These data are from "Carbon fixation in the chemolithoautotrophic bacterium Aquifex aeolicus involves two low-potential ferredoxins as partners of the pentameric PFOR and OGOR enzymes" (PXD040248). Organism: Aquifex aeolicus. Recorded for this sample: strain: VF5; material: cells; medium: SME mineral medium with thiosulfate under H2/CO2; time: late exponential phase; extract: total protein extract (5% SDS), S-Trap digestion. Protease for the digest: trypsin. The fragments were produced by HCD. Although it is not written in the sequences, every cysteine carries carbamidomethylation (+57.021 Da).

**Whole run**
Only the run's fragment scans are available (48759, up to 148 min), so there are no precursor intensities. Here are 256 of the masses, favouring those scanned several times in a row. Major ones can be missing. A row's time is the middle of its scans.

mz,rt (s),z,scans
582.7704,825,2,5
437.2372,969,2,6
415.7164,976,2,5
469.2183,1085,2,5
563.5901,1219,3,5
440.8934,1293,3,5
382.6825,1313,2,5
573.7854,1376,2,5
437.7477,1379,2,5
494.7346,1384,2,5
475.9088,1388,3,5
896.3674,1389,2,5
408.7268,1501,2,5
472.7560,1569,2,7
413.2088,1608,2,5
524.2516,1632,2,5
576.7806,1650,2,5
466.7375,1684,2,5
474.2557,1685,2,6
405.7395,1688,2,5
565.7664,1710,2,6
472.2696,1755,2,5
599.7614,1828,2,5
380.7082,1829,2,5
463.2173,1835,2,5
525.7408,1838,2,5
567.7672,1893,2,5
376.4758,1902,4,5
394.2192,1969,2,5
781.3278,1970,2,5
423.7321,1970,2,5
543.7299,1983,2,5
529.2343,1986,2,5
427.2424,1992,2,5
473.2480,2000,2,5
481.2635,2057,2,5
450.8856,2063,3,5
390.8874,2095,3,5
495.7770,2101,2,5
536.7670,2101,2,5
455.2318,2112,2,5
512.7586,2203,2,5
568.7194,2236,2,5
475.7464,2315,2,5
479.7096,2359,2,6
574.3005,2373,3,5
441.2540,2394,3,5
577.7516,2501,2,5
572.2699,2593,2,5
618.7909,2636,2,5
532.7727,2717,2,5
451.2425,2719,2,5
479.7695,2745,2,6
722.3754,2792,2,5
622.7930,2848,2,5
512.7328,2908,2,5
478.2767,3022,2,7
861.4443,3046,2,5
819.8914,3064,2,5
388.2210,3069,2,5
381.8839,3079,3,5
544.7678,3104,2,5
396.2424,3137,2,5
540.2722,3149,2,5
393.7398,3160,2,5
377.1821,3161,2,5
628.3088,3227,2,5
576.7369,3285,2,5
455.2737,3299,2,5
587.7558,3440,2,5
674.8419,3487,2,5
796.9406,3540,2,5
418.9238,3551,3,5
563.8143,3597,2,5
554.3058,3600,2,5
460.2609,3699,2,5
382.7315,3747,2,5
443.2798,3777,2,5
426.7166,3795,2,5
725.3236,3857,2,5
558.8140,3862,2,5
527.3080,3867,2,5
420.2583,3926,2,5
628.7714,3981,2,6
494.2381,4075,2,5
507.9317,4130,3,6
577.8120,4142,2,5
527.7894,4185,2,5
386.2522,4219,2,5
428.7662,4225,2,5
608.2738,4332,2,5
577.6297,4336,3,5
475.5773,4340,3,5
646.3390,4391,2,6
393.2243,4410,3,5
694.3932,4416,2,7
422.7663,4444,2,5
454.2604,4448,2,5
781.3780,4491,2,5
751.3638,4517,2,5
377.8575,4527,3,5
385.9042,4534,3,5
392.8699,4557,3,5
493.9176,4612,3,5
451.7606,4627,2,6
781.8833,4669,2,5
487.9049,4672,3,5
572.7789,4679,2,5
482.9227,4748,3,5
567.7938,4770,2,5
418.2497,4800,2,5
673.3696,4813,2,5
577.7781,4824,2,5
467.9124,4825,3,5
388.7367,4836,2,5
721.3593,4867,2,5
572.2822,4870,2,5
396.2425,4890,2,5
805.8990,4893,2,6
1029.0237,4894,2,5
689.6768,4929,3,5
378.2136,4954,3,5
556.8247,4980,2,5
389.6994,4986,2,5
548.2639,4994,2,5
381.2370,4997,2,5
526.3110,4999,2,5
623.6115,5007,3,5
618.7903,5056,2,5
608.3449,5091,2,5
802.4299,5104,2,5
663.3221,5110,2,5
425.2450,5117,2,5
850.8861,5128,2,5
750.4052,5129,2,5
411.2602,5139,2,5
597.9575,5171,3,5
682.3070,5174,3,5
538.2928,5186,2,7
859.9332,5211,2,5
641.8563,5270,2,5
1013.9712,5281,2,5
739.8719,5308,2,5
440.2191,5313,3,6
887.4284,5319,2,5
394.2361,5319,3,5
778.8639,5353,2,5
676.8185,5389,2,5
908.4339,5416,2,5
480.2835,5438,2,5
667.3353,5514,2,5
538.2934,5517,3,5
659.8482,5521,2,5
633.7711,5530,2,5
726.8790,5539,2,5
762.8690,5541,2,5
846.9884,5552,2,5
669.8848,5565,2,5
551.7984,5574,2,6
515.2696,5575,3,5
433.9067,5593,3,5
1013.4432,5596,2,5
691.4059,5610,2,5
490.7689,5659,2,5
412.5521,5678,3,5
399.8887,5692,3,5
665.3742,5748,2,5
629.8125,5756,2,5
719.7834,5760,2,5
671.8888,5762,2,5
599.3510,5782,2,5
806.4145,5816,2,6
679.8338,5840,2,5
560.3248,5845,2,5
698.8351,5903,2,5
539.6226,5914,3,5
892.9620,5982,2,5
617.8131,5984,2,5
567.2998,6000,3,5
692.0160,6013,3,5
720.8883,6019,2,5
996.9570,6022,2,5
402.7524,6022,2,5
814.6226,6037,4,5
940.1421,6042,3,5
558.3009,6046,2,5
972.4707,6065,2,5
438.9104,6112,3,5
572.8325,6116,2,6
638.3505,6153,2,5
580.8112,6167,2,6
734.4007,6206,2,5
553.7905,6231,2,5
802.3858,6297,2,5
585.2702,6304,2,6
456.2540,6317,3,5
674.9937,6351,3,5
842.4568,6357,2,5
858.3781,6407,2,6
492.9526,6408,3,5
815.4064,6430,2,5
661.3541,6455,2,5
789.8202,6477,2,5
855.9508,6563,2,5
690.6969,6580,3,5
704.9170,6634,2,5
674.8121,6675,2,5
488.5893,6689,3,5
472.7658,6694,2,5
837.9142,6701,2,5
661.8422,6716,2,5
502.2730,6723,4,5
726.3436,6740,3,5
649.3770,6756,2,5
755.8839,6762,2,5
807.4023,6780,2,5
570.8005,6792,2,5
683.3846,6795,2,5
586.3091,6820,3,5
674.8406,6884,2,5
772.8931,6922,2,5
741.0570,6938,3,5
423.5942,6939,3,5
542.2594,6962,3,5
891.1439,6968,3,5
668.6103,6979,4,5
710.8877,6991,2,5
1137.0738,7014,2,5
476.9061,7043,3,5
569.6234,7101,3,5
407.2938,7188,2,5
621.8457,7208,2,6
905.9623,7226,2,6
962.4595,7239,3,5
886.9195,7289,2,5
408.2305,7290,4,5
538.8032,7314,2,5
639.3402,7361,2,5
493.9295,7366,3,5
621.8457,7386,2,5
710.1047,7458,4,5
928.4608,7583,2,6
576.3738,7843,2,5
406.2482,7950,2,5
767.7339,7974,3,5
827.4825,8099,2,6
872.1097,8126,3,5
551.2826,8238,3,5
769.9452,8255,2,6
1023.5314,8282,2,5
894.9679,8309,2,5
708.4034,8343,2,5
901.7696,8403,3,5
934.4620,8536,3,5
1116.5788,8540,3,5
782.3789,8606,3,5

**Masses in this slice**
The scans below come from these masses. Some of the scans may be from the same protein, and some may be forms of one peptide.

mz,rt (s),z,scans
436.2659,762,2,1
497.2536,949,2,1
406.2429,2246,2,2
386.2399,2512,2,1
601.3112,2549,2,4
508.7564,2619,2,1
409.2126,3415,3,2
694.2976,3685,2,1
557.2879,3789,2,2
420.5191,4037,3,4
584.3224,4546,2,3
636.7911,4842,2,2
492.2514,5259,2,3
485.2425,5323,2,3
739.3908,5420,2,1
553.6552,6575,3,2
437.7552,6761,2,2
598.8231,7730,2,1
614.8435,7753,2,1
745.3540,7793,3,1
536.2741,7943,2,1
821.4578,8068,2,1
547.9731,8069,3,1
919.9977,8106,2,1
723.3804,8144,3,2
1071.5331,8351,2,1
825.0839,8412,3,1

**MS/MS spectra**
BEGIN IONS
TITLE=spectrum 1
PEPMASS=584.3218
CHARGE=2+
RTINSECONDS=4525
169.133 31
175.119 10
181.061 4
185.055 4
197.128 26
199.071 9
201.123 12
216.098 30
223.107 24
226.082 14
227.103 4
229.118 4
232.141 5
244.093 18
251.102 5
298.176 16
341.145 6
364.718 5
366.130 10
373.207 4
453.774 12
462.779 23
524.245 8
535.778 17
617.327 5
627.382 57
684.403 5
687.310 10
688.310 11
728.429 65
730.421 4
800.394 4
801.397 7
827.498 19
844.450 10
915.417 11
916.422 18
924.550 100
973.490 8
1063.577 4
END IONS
Call: NEPVTPELIR
Match probability: 99%
Other possibilities: none
Protein: PUA domain-containing protein (aq_2071, O67850)
Peak identities:
y1: 175.12
y5: 627.38
y6: 728.43
y6++: 364.72
y7: 827.50
y8: 924.55
y8++: 462.78
b2: 244.09
b3: 341.15
y8-H2O++: 453.77
b2-H2O: 226.08
a2: 216.10
PV-CO internal: 169.13
PV internal: 197.13
VT internal: 201.12
EP internal: 227.10
PVT internal: 298.18

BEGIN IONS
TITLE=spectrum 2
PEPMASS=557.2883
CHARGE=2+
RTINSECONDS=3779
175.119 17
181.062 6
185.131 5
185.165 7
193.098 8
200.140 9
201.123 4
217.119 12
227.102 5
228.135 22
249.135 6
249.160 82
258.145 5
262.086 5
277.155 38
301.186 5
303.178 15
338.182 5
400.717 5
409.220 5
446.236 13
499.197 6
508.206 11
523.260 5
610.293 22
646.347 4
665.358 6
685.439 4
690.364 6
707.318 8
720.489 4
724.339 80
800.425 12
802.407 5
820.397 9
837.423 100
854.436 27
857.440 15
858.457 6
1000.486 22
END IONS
Call: LYINSNAYR
Match probability: 99%
Other possibilities: none
Protein: PUA domain-containing protein (aq_2071, O67850)
Peak identities:
y1: 175.12
y2: 338.18
y3: 409.22
y4: 523.26
y5: 610.29
y6: 724.34
y7: 837.42
y8: 1000.49
b2: 277.16
y6-NH3: 707.32
y7-NH3: 820.40
a2: 249.16
IN-CO internal: 200.14
IN internal: 228.14

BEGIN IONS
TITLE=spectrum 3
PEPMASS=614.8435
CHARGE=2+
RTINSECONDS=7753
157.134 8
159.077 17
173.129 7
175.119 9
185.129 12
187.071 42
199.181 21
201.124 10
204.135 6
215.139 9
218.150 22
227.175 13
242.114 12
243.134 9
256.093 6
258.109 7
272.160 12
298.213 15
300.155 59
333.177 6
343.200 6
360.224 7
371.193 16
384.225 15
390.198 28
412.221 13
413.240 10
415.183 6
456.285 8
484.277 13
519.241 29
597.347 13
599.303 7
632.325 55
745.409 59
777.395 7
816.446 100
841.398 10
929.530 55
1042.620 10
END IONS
Call: GEILAILEGDAK
Match probability: 99%
Other possibilities: none
Protein: Probable nicotinate-nucleotide pyrophosphorylase [carboxylating] (nadC, O67029)
Peak identities:
y2: 218.15
y3: 333.18
y4: 390.20
y5: 519.24
y6: 632.33
y7: 745.41
y8: 816.45
y9: 929.53
y10: 1042.62
b2: 187.07
b3: 300.16
b4: 413.24
b5: 484.28
y2-NH3: 201.12
a2: 159.08
a3: 272.16
a5: 456.29
LA-CO internal: 157.13
LA internal: 185.13
IL-CO internal: 199.18
EI-CO internal: 215.14
IL internal: 227.18
EI internal: 243.13
ILA internal: 298.21
LEGD internal: 415.18

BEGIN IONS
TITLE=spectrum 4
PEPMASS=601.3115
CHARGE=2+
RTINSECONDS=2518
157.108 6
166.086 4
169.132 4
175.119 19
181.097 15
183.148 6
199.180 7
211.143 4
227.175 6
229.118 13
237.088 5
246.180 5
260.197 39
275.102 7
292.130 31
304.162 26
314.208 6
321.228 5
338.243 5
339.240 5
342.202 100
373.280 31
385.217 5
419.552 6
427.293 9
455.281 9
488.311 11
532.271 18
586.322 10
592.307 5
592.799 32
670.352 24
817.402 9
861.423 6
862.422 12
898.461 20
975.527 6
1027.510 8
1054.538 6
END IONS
Call: RVEGLDVEER
Match probability: 90%
Other possibilities: none
Protein: PUA domain-containing protein (aq_2071, O67850)
Peak identities:
y1: 175.12
y2: 304.16
y4: 532.27
y7: 817.40
b3: 385.22
b6: 670.35
b8: 898.46
b9: 1027.51
y1-H2O: 157.11
precursor-H2O++: 592.31
precursor-NH3++: 592.80

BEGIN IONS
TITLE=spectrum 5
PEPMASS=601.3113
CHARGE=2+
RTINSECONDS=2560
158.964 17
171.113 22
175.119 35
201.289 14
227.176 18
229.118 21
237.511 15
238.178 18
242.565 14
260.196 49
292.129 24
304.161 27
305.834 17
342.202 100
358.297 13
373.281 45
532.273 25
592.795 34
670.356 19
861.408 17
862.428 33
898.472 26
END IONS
The same precursor as scan 4. The peaks in common include that scan's b6, b8, y1, y2 and y4.
Call: RVEGLDVEER
Match probability: 90%
Other possibilities: none
Protein: PUA domain-containing protein (aq_2071, O67850)
Peak identities:
y1: 175.12
y2: 304.16
y4: 532.27
b6: 670.36
b8: 898.47
precursor-NH3++: 592.80

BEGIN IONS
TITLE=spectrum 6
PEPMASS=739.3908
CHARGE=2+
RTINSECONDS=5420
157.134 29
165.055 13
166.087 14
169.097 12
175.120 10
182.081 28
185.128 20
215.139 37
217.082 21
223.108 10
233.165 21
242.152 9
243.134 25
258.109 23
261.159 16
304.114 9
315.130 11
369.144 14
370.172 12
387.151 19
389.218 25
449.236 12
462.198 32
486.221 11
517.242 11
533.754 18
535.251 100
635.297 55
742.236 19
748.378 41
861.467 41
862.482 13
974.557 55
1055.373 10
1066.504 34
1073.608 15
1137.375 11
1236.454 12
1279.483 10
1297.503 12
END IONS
Call: TDSTVLILGESGTGK
Match probability: 99%
Other possibilities: none
Protein: Transcriptional regulator (NtrC family) (ntrC2, O67661)
Peak identities:
y5: 449.24
y7: 635.30
y8: 748.38
y9: 861.47
y10: 974.56
y11: 1073.61
b2: 217.08
b3: 304.11
b4-H2O: 387.15
b5-H2O: 486.22

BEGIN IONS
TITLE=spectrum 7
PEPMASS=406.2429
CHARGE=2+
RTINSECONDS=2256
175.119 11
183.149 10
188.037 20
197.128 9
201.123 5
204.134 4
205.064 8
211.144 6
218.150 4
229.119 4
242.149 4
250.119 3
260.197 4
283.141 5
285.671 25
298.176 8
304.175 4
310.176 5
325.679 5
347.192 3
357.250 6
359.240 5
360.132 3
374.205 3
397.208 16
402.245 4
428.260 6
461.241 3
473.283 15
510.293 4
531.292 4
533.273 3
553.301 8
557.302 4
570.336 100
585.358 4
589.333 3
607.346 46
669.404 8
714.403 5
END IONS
Call: AAVPNALR
Match probability: 99%
Other possibilities: none
Protein: PUA domain-containing protein (aq_2071, O67850)
Peak identities:
y1: 175.12
y3: 359.24
y4: 473.28
y5: 570.34
y5++: 285.67
y6: 669.40
b3: 242.15
VP internal: 197.13
PNA internal: 283.14

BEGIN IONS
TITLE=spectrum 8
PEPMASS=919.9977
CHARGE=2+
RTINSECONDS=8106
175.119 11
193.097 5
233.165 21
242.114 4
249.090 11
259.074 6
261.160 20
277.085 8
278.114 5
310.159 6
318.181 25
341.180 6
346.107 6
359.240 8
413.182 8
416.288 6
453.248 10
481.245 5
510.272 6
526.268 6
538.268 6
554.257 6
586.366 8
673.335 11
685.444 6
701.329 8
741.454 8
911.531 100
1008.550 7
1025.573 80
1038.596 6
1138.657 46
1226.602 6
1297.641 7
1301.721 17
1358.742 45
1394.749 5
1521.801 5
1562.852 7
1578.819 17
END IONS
Call: FLGYGYINPEVNIAIR
Match probability: 99%
Other possibilities: none
Protein: PUA domain-containing protein (aq_2071, O67850)
Peak identities:
y1: 175.12
y3: 359.24
y5: 586.37
y8: 911.53
y9: 1025.57
y10: 1138.66
y11: 1301.72
y12: 1358.74
y13: 1521.80
y14: 1578.82
b2: 261.16
b3: 318.18
b4: 481.25
b5: 538.27
b6: 701.33
y9-NH3: 1008.55
a2: 233.17
a4: 453.25
a5: 510.27
a6: 673.34
GYG internal: 278.11

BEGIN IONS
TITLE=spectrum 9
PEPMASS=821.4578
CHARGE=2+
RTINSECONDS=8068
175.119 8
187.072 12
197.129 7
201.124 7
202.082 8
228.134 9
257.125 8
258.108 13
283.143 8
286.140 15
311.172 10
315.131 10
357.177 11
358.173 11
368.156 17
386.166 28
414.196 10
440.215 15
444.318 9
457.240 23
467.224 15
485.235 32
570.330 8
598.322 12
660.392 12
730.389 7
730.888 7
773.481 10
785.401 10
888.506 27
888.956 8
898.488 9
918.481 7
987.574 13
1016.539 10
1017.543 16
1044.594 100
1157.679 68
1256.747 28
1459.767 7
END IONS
Call: AGAGEVIGVDISELALK
Match probability: 99%
Other possibilities: none
Protein: PUA domain-containing protein (aq_2071, O67850)
Peak identities:
y4: 444.32
y6: 660.39
y7: 773.48
y8: 888.51
y9: 987.57
y10: 1044.59
y11: 1157.68
y12: 1256.75
b4: 257.13
b5: 386.17
b6: 485.24
b7: 598.32
b5-H2O: 368.16
b6-H2O: 467.22
a5: 358.17
a6: 457.24
GE internal: 187.07
IS internal: 201.12
AGE internal: 258.11
GEV internal: 286.14
GAGE internal: 315.13
AGEV internal: 357.18

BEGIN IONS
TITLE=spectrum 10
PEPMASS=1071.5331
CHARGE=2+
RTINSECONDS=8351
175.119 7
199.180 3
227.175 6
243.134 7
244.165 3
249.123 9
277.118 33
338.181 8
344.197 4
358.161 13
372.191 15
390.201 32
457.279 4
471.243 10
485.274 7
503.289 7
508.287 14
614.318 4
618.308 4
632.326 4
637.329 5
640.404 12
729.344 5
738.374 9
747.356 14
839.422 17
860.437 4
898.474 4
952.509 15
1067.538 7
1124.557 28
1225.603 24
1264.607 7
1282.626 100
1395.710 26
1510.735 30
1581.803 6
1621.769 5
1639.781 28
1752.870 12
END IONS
Call: EFLLEDIGTGDITTEGIYR
Match probability: 99%
Other possibilities: none
Protein: Probable nicotinate-nucleotide pyrophosphorylase [carboxylating] (nadC, O67029)
Peak identities:
y1: 175.12
y2: 338.18
y4: 508.29
y5: 637.33
y6: 738.37
y7: 839.42
y8: 952.51
y9: 1067.54
y10: 1124.56
y11: 1225.60
y12: 1282.63
y13: 1395.71
y14: 1510.74
y15: 1639.78
y16: 1752.87
b2: 277.12
b3: 390.20
b4: 503.29
b5: 632.33
b6: 747.36
b7: 860.44
y12-H2O: 1264.61
y15-H2O: 1621.77
b3-H2O: 372.19
b4-H2O: 485.27
b5-H2O: 614.32
b6-H2O: 729.34
a2: 249.12
LL-CO internal: 199.18
LL internal: 227.18
LE internal: 243.13
LED internal: 358.16
LLED internal: 471.24

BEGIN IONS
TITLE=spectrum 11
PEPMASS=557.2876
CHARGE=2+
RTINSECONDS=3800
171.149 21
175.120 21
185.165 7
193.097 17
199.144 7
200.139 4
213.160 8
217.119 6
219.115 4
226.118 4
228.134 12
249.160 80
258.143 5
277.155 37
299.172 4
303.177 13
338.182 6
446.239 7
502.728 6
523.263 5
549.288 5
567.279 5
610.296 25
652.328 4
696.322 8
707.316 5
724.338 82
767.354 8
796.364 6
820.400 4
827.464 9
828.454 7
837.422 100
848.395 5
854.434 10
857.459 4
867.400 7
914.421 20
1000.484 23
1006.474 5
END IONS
Same precursor as scan 2 and at about the same time. The peaks in common include scan 2's b2, y1, y2, y4, y5, y6, y7 and y8.
Call: LYINSNAYR
Match probability: 99%
Other possibilities: none
Protein: PUA domain-containing protein (aq_2071, O67850)
Peak identities:
y1: 175.12
y2: 338.18
y4: 523.26
y5: 610.30
y6: 724.34
y7: 837.42
y8: 1000.48
b2: 277.16
y6-NH3: 707.32
y7-NH3: 820.40
a2: 249.16
IN-CO internal: 200.14
IN internal: 228.13

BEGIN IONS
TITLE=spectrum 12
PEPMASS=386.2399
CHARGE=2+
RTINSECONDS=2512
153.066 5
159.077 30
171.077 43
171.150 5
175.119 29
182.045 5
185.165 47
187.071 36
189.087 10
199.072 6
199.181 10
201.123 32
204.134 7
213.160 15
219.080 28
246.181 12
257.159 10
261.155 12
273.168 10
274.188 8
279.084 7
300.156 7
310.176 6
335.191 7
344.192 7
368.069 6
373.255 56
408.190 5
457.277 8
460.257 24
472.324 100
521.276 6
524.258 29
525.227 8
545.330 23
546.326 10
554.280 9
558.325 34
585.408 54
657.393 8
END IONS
Call: GEIVVVR
Match probability: 99%
Other possibilities: none
Protein: PUA domain-containing protein (aq_2071, O67850)
Peak identities:
y1: 175.12
y2: 274.19
y3: 373.26
y4: 472.32
y5: 585.41
b2: 187.07
b3: 300.16
y2-NH3: 257.16
a2: 159.08
IV-CO internal: 185.17
IV internal: 213.16

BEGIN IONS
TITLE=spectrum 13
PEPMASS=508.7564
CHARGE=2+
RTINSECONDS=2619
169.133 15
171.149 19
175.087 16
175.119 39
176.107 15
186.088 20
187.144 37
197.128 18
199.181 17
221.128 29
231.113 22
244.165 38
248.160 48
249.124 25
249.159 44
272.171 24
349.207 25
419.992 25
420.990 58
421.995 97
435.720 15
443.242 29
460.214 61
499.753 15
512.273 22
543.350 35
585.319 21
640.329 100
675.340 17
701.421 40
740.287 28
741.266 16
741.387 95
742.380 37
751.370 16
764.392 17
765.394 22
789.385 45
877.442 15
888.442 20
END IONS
Call: GAFTGAYTTK
Match probability: 99%
Other possibilities: none
Protein: Transcriptional regulator (NtrC family) (ntrC2, O67661)
Peak identities:
y2: 248.16
y3: 349.21
y4: 512.27
y6: 640.33
y7: 741.39
y8: 888.44
y8-H2O++: 435.72
precursor-H2O++: 499.75

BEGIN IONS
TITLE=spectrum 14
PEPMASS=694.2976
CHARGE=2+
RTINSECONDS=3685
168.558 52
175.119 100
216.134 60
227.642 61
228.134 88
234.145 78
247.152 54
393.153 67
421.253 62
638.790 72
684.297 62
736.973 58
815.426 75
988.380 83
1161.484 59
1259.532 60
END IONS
Call: none found

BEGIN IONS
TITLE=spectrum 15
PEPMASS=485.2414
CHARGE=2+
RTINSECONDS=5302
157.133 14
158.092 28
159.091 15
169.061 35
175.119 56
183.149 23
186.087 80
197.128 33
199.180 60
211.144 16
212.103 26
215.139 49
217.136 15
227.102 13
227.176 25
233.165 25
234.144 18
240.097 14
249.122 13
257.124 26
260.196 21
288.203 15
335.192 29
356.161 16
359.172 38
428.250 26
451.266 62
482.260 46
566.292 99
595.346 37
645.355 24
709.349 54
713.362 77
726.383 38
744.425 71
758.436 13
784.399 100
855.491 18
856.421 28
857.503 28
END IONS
Call: ANAFDYLR
Match probability: 99%
Other possibilities: none
Protein: PUA domain-containing protein (aq_2071, O67850)
Peak identities:
y1: 175.12
y2: 288.20
y3: 451.27
y4: 566.29
y5: 713.36
y6: 784.40
b2: 186.09
b3: 257.12
b2-NH3: 169.06
b3-NH3: 240.10
a2: 158.09

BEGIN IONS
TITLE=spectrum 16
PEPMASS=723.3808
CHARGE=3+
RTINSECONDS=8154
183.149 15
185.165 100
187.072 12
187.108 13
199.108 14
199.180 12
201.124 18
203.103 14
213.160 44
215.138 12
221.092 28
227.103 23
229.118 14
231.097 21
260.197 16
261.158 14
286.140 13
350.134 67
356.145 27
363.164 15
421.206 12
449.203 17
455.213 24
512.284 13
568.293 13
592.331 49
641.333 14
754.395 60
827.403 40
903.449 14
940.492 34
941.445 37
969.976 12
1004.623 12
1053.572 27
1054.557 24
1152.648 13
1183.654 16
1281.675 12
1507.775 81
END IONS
Call: VIYGEVPEEVIIWEHDLK
Match probability: 99%
Other possibilities: none
Protein: PUA domain-containing protein (aq_2071, O67850)
Peak identities:
y2: 260.20
y4: 512.28
y5: 641.33
y6: 827.40
y7: 940.49
y8: 1053.57
y9: 1152.65
y10: 1281.68
y12: 1507.78
y12++: 754.40
b2: 213.16
y16-NH3++: 969.98
a2: 185.17
GE internal: 187.07
PE-CO internal: 199.11
EV-CO internal: 201.12
YG internal: 221.09
PE internal: 227.10
EV internal: 229.12
GEV internal: 286.14
YGE internal: 350.13
PEE internal: 356.15
YGEV internal: 449.20
EVPE internal: 455.21

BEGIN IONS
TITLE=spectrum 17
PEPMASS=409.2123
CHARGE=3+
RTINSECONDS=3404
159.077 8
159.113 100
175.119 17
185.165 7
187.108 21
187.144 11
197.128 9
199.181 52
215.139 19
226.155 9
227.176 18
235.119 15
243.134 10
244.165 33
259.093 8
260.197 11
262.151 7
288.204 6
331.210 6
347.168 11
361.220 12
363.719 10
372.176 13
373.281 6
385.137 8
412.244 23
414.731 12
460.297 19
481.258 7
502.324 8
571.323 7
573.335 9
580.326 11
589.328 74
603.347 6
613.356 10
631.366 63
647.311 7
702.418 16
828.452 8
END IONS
Call: GTEDPHFVVPK
Match probability: 75%
Other possibilities: none
Protein: Adhesion protein (scbA, O67917), if the peptide is right
Peak identities:
y2: 244.17
y6++: 363.72
y7++: 412.24
b2: 159.08
y2-H2O: 226.16
b4-H2O: 385.14

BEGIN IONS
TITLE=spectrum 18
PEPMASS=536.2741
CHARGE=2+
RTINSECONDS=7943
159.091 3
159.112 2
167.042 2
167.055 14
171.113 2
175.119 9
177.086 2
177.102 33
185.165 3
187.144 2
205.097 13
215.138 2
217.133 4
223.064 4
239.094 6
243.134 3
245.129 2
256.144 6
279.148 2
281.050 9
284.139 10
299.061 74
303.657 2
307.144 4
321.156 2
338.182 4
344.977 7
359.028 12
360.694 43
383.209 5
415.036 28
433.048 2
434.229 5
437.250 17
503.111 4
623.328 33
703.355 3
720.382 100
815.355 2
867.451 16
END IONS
Call: GFFPWVYR
Match probability: 99%
Other possibilities: none
Protein: PUA domain-containing protein (aq_2071, O67850)
Peak identities:
y1: 175.12
y2: 338.18
y3: 437.25
y4: 623.33
y5: 720.38
y5++: 360.69
y6: 867.45
y6++: 434.23
b2: 205.10
y2-NH3: 321.16
y4-NH3++: 303.66
y5-NH3: 703.36
a2: 177.10
FP-CO internal: 217.13
FP internal: 245.13
PW-CO internal: 256.14
PW internal: 284.14
PWV internal: 383.21
imm W: 159.09

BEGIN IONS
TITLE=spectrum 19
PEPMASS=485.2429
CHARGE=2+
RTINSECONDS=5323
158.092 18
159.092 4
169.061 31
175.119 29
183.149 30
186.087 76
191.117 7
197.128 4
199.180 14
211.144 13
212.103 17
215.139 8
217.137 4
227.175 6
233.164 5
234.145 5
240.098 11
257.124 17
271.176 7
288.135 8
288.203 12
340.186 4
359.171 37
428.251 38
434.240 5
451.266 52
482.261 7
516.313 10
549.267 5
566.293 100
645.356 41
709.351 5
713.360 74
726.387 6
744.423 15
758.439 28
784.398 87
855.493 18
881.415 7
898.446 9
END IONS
Same precursor as scan 15 and at about the same time. The peaks in common include that scan's b2, b3, y1, y2, y3, y4, y5 and y6.
Call: ANAFDYLR
Match probability: 99%
Other possibilities: none
Protein: PUA domain-containing protein (aq_2071, O67850)
Peak identities:
y1: 175.12
y2: 288.20
y3: 451.27
y4: 566.29
y5: 713.36
y6: 784.40
y7: 898.45
b2: 186.09
b3: 257.12
y2-NH3: 271.18
y3-NH3: 434.24
y4-NH3: 549.27
y7-NH3: 881.42
b2-NH3: 169.06
b3-NH3: 240.10
a2: 158.09

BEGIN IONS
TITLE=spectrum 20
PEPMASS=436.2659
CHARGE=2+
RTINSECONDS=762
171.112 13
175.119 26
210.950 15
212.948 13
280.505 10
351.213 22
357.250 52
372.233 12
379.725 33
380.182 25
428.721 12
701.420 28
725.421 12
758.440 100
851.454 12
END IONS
Call: LGSEKPIK
Match probability: 99%
Other possibilities: none
Protein: Transcriptional regulator (NtrC family) (ntrC2, O67661)
Peak identities:
y3: 357.25
y6: 701.42
y6++: 351.21
y7: 758.44
y7++: 379.73
b2: 171.11
b7: 725.42

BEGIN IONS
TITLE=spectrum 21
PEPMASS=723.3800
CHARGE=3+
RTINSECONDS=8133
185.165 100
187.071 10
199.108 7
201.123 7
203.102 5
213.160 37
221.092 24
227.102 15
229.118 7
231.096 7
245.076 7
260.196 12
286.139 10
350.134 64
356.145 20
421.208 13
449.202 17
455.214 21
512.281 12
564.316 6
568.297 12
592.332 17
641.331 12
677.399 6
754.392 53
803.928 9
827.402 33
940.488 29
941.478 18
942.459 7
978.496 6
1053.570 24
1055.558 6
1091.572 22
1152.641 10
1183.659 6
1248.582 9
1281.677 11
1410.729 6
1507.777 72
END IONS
Same precursor as scan 16 and at about the same time. Recurring here: scan 16's y5, y6, y7, y8, y9, y10, y12 and y12++.
Call: VIYGEVPEEVIIWEHDLK
Match probability: 99%
Other possibilities: none
Protein: PUA domain-containing protein (aq_2071, O67850)
Peak identities:
y2: 260.20
y4: 512.28
y5: 641.33
y6: 827.40
y7: 940.49
y8: 1053.57
y9: 1152.64
y10: 1281.68
y11: 1410.73
y12: 1507.78
y12++: 754.39
y13++: 803.93
y16++: 978.50
b2: 213.16
a2: 185.17
GE internal: 187.07
PE-CO internal: 199.11
EV-CO internal: 201.12
YG internal: 221.09
PE internal: 227.10
EV internal: 229.12
GEV internal: 286.14
YGE internal: 350.13
PEE internal: 356.15
YGEV internal: 449.20
EVPE internal: 455.21
PEEVI internal: 568.30

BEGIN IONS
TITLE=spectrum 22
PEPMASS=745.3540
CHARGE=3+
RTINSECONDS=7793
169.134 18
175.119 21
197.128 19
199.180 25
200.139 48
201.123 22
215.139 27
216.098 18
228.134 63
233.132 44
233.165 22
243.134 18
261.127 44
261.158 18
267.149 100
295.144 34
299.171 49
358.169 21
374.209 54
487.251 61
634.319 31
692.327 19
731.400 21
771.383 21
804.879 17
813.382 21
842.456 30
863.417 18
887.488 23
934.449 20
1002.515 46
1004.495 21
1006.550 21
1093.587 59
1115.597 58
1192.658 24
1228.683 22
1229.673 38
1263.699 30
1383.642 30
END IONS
Call: FFNTVEINSTFYHFPNEK
Match probability: 90%
Other possibilities: none
Protein: DUF72 domain-containing protein (aq_926, O67070)
Peak identities:
y4: 487.25
y5: 634.32
y6: 771.38
y7: 934.45
y11: 1383.64
y11++: 692.33
y13++: 813.38
b2: 295.14
y13-NH3++: 804.88
a2: 267.15
Probable co-eluting peptide: NIAVSSGILGFADVK (2+), giving b2 228.13, b3 299.17, y11 1093.59, y12 1192.66, y13 1263.70

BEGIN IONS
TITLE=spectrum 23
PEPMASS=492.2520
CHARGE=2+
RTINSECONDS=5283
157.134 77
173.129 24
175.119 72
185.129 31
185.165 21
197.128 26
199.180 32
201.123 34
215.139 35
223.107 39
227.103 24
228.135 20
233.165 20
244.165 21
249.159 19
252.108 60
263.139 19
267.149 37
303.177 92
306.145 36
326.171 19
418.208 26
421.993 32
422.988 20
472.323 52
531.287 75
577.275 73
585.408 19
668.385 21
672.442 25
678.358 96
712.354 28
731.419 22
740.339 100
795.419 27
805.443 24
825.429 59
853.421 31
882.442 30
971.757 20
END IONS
Call: TGFFLDQR
Match probability: 99%
Other possibilities: none
Protein: PUA domain-containing protein (aq_2071, O67850)
Peak identities:
y1: 175.12
y2: 303.18
y3: 418.21
y4: 531.29
y5: 678.36
y6: 825.43
y7: 882.44
b3: 306.15

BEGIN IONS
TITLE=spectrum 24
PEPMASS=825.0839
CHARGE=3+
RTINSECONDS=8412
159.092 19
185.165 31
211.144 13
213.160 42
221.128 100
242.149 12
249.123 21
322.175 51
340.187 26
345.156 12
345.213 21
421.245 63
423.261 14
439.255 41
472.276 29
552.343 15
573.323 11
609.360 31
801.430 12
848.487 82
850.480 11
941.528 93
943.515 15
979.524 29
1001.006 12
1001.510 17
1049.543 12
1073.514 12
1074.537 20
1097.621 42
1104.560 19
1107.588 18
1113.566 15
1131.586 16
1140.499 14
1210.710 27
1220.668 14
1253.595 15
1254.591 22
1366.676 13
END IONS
Call: TFQDLDHPWILQMPNTLYLK
Match probability: 90%
Other possibilities: none
Protein: PUA domain-containing protein (aq_2071, O67850)
Peak identities:
y3: 423.26
y7: 848.49
y8: 979.52
y9: 1107.59
y10: 1220.67
b2: 249.12
b9: 1140.50
b10: 1253.60
b11: 1366.68
y18-NH3++: 1104.56
a2: 221.13
imm W: 159.09
b10 isotope: 1254.59

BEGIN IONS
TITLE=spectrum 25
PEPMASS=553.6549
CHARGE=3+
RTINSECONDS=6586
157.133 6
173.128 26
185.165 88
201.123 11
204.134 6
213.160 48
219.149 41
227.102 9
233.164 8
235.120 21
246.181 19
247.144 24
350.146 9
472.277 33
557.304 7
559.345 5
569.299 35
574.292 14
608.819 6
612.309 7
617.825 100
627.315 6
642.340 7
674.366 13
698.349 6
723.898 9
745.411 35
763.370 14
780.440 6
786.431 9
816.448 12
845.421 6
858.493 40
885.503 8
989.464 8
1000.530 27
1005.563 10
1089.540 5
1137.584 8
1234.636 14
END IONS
Call: VLVLPHDVNSLPEVK
Match probability: 99%
Other possibilities: none
Protein: Adhesion protein (scbA, O67917)
Peak identities:
y2: 246.18
y4: 472.28
y7: 786.43
y8: 885.50
y9: 1000.53
y10: 1137.58
y10++: 569.30
y11: 1234.64
y11++: 617.83
y12++: 674.37
y13++: 723.90
y14++: 780.44
b2: 213.16
y11-H2O++: 608.82
a2: 185.17
SL-CO internal: 173.13
SL internal: 201.12
PE internal: 227.10
PH internal: 235.12
PHD internal: 350.15

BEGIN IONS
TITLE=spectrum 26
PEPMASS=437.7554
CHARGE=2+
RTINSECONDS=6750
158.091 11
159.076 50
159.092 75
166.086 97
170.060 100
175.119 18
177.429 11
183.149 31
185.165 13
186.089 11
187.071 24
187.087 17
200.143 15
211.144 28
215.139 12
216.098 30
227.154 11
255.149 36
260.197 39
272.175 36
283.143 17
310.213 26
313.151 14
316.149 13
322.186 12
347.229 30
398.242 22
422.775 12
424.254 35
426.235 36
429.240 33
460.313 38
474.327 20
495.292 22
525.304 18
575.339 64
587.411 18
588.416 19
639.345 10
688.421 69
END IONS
Call: WLDISLK
Match probability: 99%
Other possibilities: none
Protein: Probable nicotinate-nucleotide pyrophosphorylase [carboxylating] (nadC, O67029)
Peak identities:
y2: 260.20
y3: 347.23
y4: 460.31
y5: 575.34
y6: 688.42
a2: 272.18
precursor-NH3++: 429.24
DIS internal: 316.15
imm W: 159.09

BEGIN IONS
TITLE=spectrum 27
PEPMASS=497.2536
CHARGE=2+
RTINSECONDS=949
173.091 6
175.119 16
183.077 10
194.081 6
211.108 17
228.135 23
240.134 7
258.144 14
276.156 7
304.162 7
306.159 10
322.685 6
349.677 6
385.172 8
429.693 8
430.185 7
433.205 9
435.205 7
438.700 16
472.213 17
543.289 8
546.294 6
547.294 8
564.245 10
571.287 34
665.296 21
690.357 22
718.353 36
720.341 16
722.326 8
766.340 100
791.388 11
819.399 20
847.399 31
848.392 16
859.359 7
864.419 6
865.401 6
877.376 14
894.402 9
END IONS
Call: REGEVFEK
Match probability: 98%
Other possibilities: none
Protein: Probable nicotinate-nucleotide pyrophosphorylase [carboxylating] (nadC, O67029)
Peak identities:
y2: 276.16
b4: 472.21
b5: 571.29
b6: 718.35
b7: 847.40
y2-H2O: 258.14
y6-H2O: 690.36
y7-H2O: 819.40
a5: 543.29
Probable co-eluting peptide: VQTTEEMR (2+), giving y1 175.12, b2 228.14, y2 306.16, y3 435.21, y4 564.25, y5 665.30, y6 766.34, y7 894.40

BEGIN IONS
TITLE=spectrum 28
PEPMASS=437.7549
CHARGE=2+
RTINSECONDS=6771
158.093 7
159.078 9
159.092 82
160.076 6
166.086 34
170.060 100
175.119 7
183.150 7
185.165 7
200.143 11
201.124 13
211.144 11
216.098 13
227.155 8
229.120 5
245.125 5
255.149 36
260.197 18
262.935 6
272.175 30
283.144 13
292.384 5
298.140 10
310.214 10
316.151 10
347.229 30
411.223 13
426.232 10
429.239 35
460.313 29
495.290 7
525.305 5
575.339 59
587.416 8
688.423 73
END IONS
The same precursor as scan 26 and at about the same time. The peaks in common include scan 26's y2, y3, y4, y5 and y6.
Call: WLDISLK
Match probability: 99%
Other possibilities: none
Protein: Probable nicotinate-nucleotide pyrophosphorylase [carboxylating] (nadC, O67029)
Peak identities:
y2: 260.20
y3: 347.23
y4: 460.31
y5: 575.34
y6: 688.42
a2: 272.18
precursor-NH3++: 429.24
IS internal: 201.12
LD internal: 229.12
DIS-H2O internal: 298.14
DIS internal: 316.15
imm W: 159.09

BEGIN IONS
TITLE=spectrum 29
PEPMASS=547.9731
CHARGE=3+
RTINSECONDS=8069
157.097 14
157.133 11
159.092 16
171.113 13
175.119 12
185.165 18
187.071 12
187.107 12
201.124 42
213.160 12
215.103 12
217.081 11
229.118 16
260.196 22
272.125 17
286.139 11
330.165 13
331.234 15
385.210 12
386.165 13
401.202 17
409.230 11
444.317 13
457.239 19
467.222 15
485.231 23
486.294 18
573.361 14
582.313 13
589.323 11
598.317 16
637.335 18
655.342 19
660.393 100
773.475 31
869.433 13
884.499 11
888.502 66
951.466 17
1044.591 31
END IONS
Same neutral mass as scan 9, at another charge and at about the same time. Recurring here: that scan's b5, b6, b7, y4, y6, y7, y8 and y10.
Call: AGAGEVIGVDISELALK
Match probability: 99%
Other possibilities: none
Protein: PUA domain-containing protein (aq_2071, O67850)
Peak identities:
y2: 260.20
y3: 331.23
y4: 444.32
y5: 573.36
y6: 660.39
y7: 773.48
y8: 888.50
y10: 1044.59
b5: 386.17
b6: 485.23
b7: 598.32
b8: 655.34
b10: 869.43
b6-H2O: 467.22
b8-H2O: 637.34
a6: 457.24
GV internal: 157.10
IG internal: 171.11
VI-CO internal: 185.17
GE internal: 187.07
VD-CO internal: 187.11
IS internal: 201.12
VI internal: 213.16
VD internal: 215.10
SE internal: 217.08
EV internal: 229.12
GVD internal: 272.13
GEV internal: 286.14
ISE internal: 330.17
IGVD internal: 385.21
SELA internal: 401.20

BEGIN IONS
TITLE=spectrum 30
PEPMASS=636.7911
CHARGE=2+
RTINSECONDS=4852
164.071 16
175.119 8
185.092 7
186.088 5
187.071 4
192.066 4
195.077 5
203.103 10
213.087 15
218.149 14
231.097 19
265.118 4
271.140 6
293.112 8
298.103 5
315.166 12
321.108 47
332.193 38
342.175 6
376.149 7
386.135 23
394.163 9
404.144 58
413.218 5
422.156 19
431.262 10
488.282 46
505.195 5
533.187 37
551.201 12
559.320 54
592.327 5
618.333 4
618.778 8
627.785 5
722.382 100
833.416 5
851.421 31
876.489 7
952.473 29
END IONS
Call: none found

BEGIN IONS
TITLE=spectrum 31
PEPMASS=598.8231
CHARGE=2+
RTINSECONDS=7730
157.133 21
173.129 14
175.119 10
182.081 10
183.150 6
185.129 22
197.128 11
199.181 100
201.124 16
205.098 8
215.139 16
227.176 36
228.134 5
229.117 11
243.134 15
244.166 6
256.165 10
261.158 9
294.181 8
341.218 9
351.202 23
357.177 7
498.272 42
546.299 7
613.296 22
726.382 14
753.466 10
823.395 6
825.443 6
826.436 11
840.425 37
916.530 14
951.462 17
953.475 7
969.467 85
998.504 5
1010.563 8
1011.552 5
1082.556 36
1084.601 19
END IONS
Call: ILENLDFGFK at M+1
Match probability: 99%
Other possibilities: none
Protein: DUF72 domain-containing protein (aq_926, O67070)
Peak identities:
y2: 294.18
y3: 351.20
y4: 498.27
y5: 613.30
y6: 726.38
y7: 840.43
y8: 969.47
y9: 1082.56
b2: 227.18
y7-NH3: 823.40
y8-H2O: 951.46
a2: 199.18
LD-CO internal: 201.12
FG internal: 205.10
LE-CO internal: 215.14
NL internal: 228.13
LD internal: 229.12
LE internal: 243.13
LEN internal: 357.18

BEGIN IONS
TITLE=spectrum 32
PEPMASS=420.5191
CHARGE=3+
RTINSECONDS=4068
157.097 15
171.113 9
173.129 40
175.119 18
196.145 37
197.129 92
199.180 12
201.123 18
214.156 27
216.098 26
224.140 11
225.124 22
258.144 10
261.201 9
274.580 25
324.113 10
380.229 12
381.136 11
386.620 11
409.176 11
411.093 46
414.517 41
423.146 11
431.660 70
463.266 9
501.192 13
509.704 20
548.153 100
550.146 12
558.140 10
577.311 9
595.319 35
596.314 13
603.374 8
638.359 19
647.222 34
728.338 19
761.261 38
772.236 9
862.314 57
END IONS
Call: no peptide assigned

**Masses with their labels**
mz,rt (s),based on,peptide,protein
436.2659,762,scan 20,LGSEKPIK,ntrC2
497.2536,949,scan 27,REGEVFEK,nadC
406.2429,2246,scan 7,AAVPNALR,PUA domain-containing protein (O67850)
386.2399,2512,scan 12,GEIVVVR,PUA domain-containing protein (O67850)
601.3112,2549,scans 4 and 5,RVEGLDVEER,PUA domain-containing protein (O67850)
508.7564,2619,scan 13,GAFTGAYTTK,ntrC2
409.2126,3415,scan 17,GTEDPHFVVPK (uncertain),"scbA, if the peptide is right"
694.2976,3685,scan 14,unknown,-
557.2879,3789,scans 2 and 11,LYINSNAYR,PUA domain-containing protein (O67850)
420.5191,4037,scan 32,unknown,-
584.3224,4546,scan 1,NEPVTPELIR,PUA domain-containing protein (O67850)
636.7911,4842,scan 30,unknown,-
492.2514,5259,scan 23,TGFFLDQR,PUA domain-containing protein (O67850)
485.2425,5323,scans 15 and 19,ANAFDYLR,PUA domain-containing protein (O67850)
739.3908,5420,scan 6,TDSTVLILGESGTGK,ntrC2
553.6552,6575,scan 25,VLVLPHDVNSLPEVK,scbA
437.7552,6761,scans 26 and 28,WLDISLK,nadC
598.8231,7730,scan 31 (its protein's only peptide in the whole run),ILENLDFGFK at M+1,DUF72 domain-containing protein (O67070) (rests on one peptide)
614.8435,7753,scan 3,GEILAILEGDAK,nadC
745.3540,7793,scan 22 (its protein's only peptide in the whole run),FFNTVEINSTFYHFPNEK,DUF72 domain-containing protein (O67070) (rests on one peptide)
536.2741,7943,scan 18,GFFPWVYR,PUA domain-containing protein (O67850)
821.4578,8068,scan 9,AGAGEVIGVDISELALK,PUA domain-containing protein (O67850)
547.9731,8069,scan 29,AGAGEVIGVDISELALK,PUA domain-containing protein (O67850)
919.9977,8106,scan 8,FLGYGYINPEVNIAIR,PUA domain-containing protein (O67850)
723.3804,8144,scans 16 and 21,VIYGEVPEEVIIWEHDLK,PUA domain-containing protein (O67850)
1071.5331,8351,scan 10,EFLLEDIGTGDITTEGIYR,nadC
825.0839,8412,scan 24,TFQDLDHPWILQMPNTLYLK,PUA domain-containing protein (O67850)

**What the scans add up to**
- Scans 1, 2, 4, 5, 7, 8, 9, 11, 12, 15, 16, 18, 19, 21, 23, 24 and 29: 12 peptides of PUA domain-containing protein (aq_2071, O67850). These scans cover residues 16-23, 36-42, 48-63, 70-79, 92-100, 160-187, 198-205, 238-254, 273-280, 304-311 and 365-384 of its 391 residues.
- Scans 3, 10, 26, 27 and 28: 4 peptides of Probable nicotinate-nucleotide pyrophosphorylase [carboxylating] (nadC, O67029). These scans cover residues 12-30, 69-88 and 266-272 of its 274 residues.
- Scans 6, 13 and 20: 3 peptides of Transcriptional regulator (NtrC family) (ntrC2, O67661). These scans cover residues 213-227, 268-277 and 317-324 of its 497 residues.
- Scans 22 and 31: 2 peptides of DUF72 domain-containing protein (aq_926, O67070). These scans cover residues 45-62 and 134-143 of its 252 residues.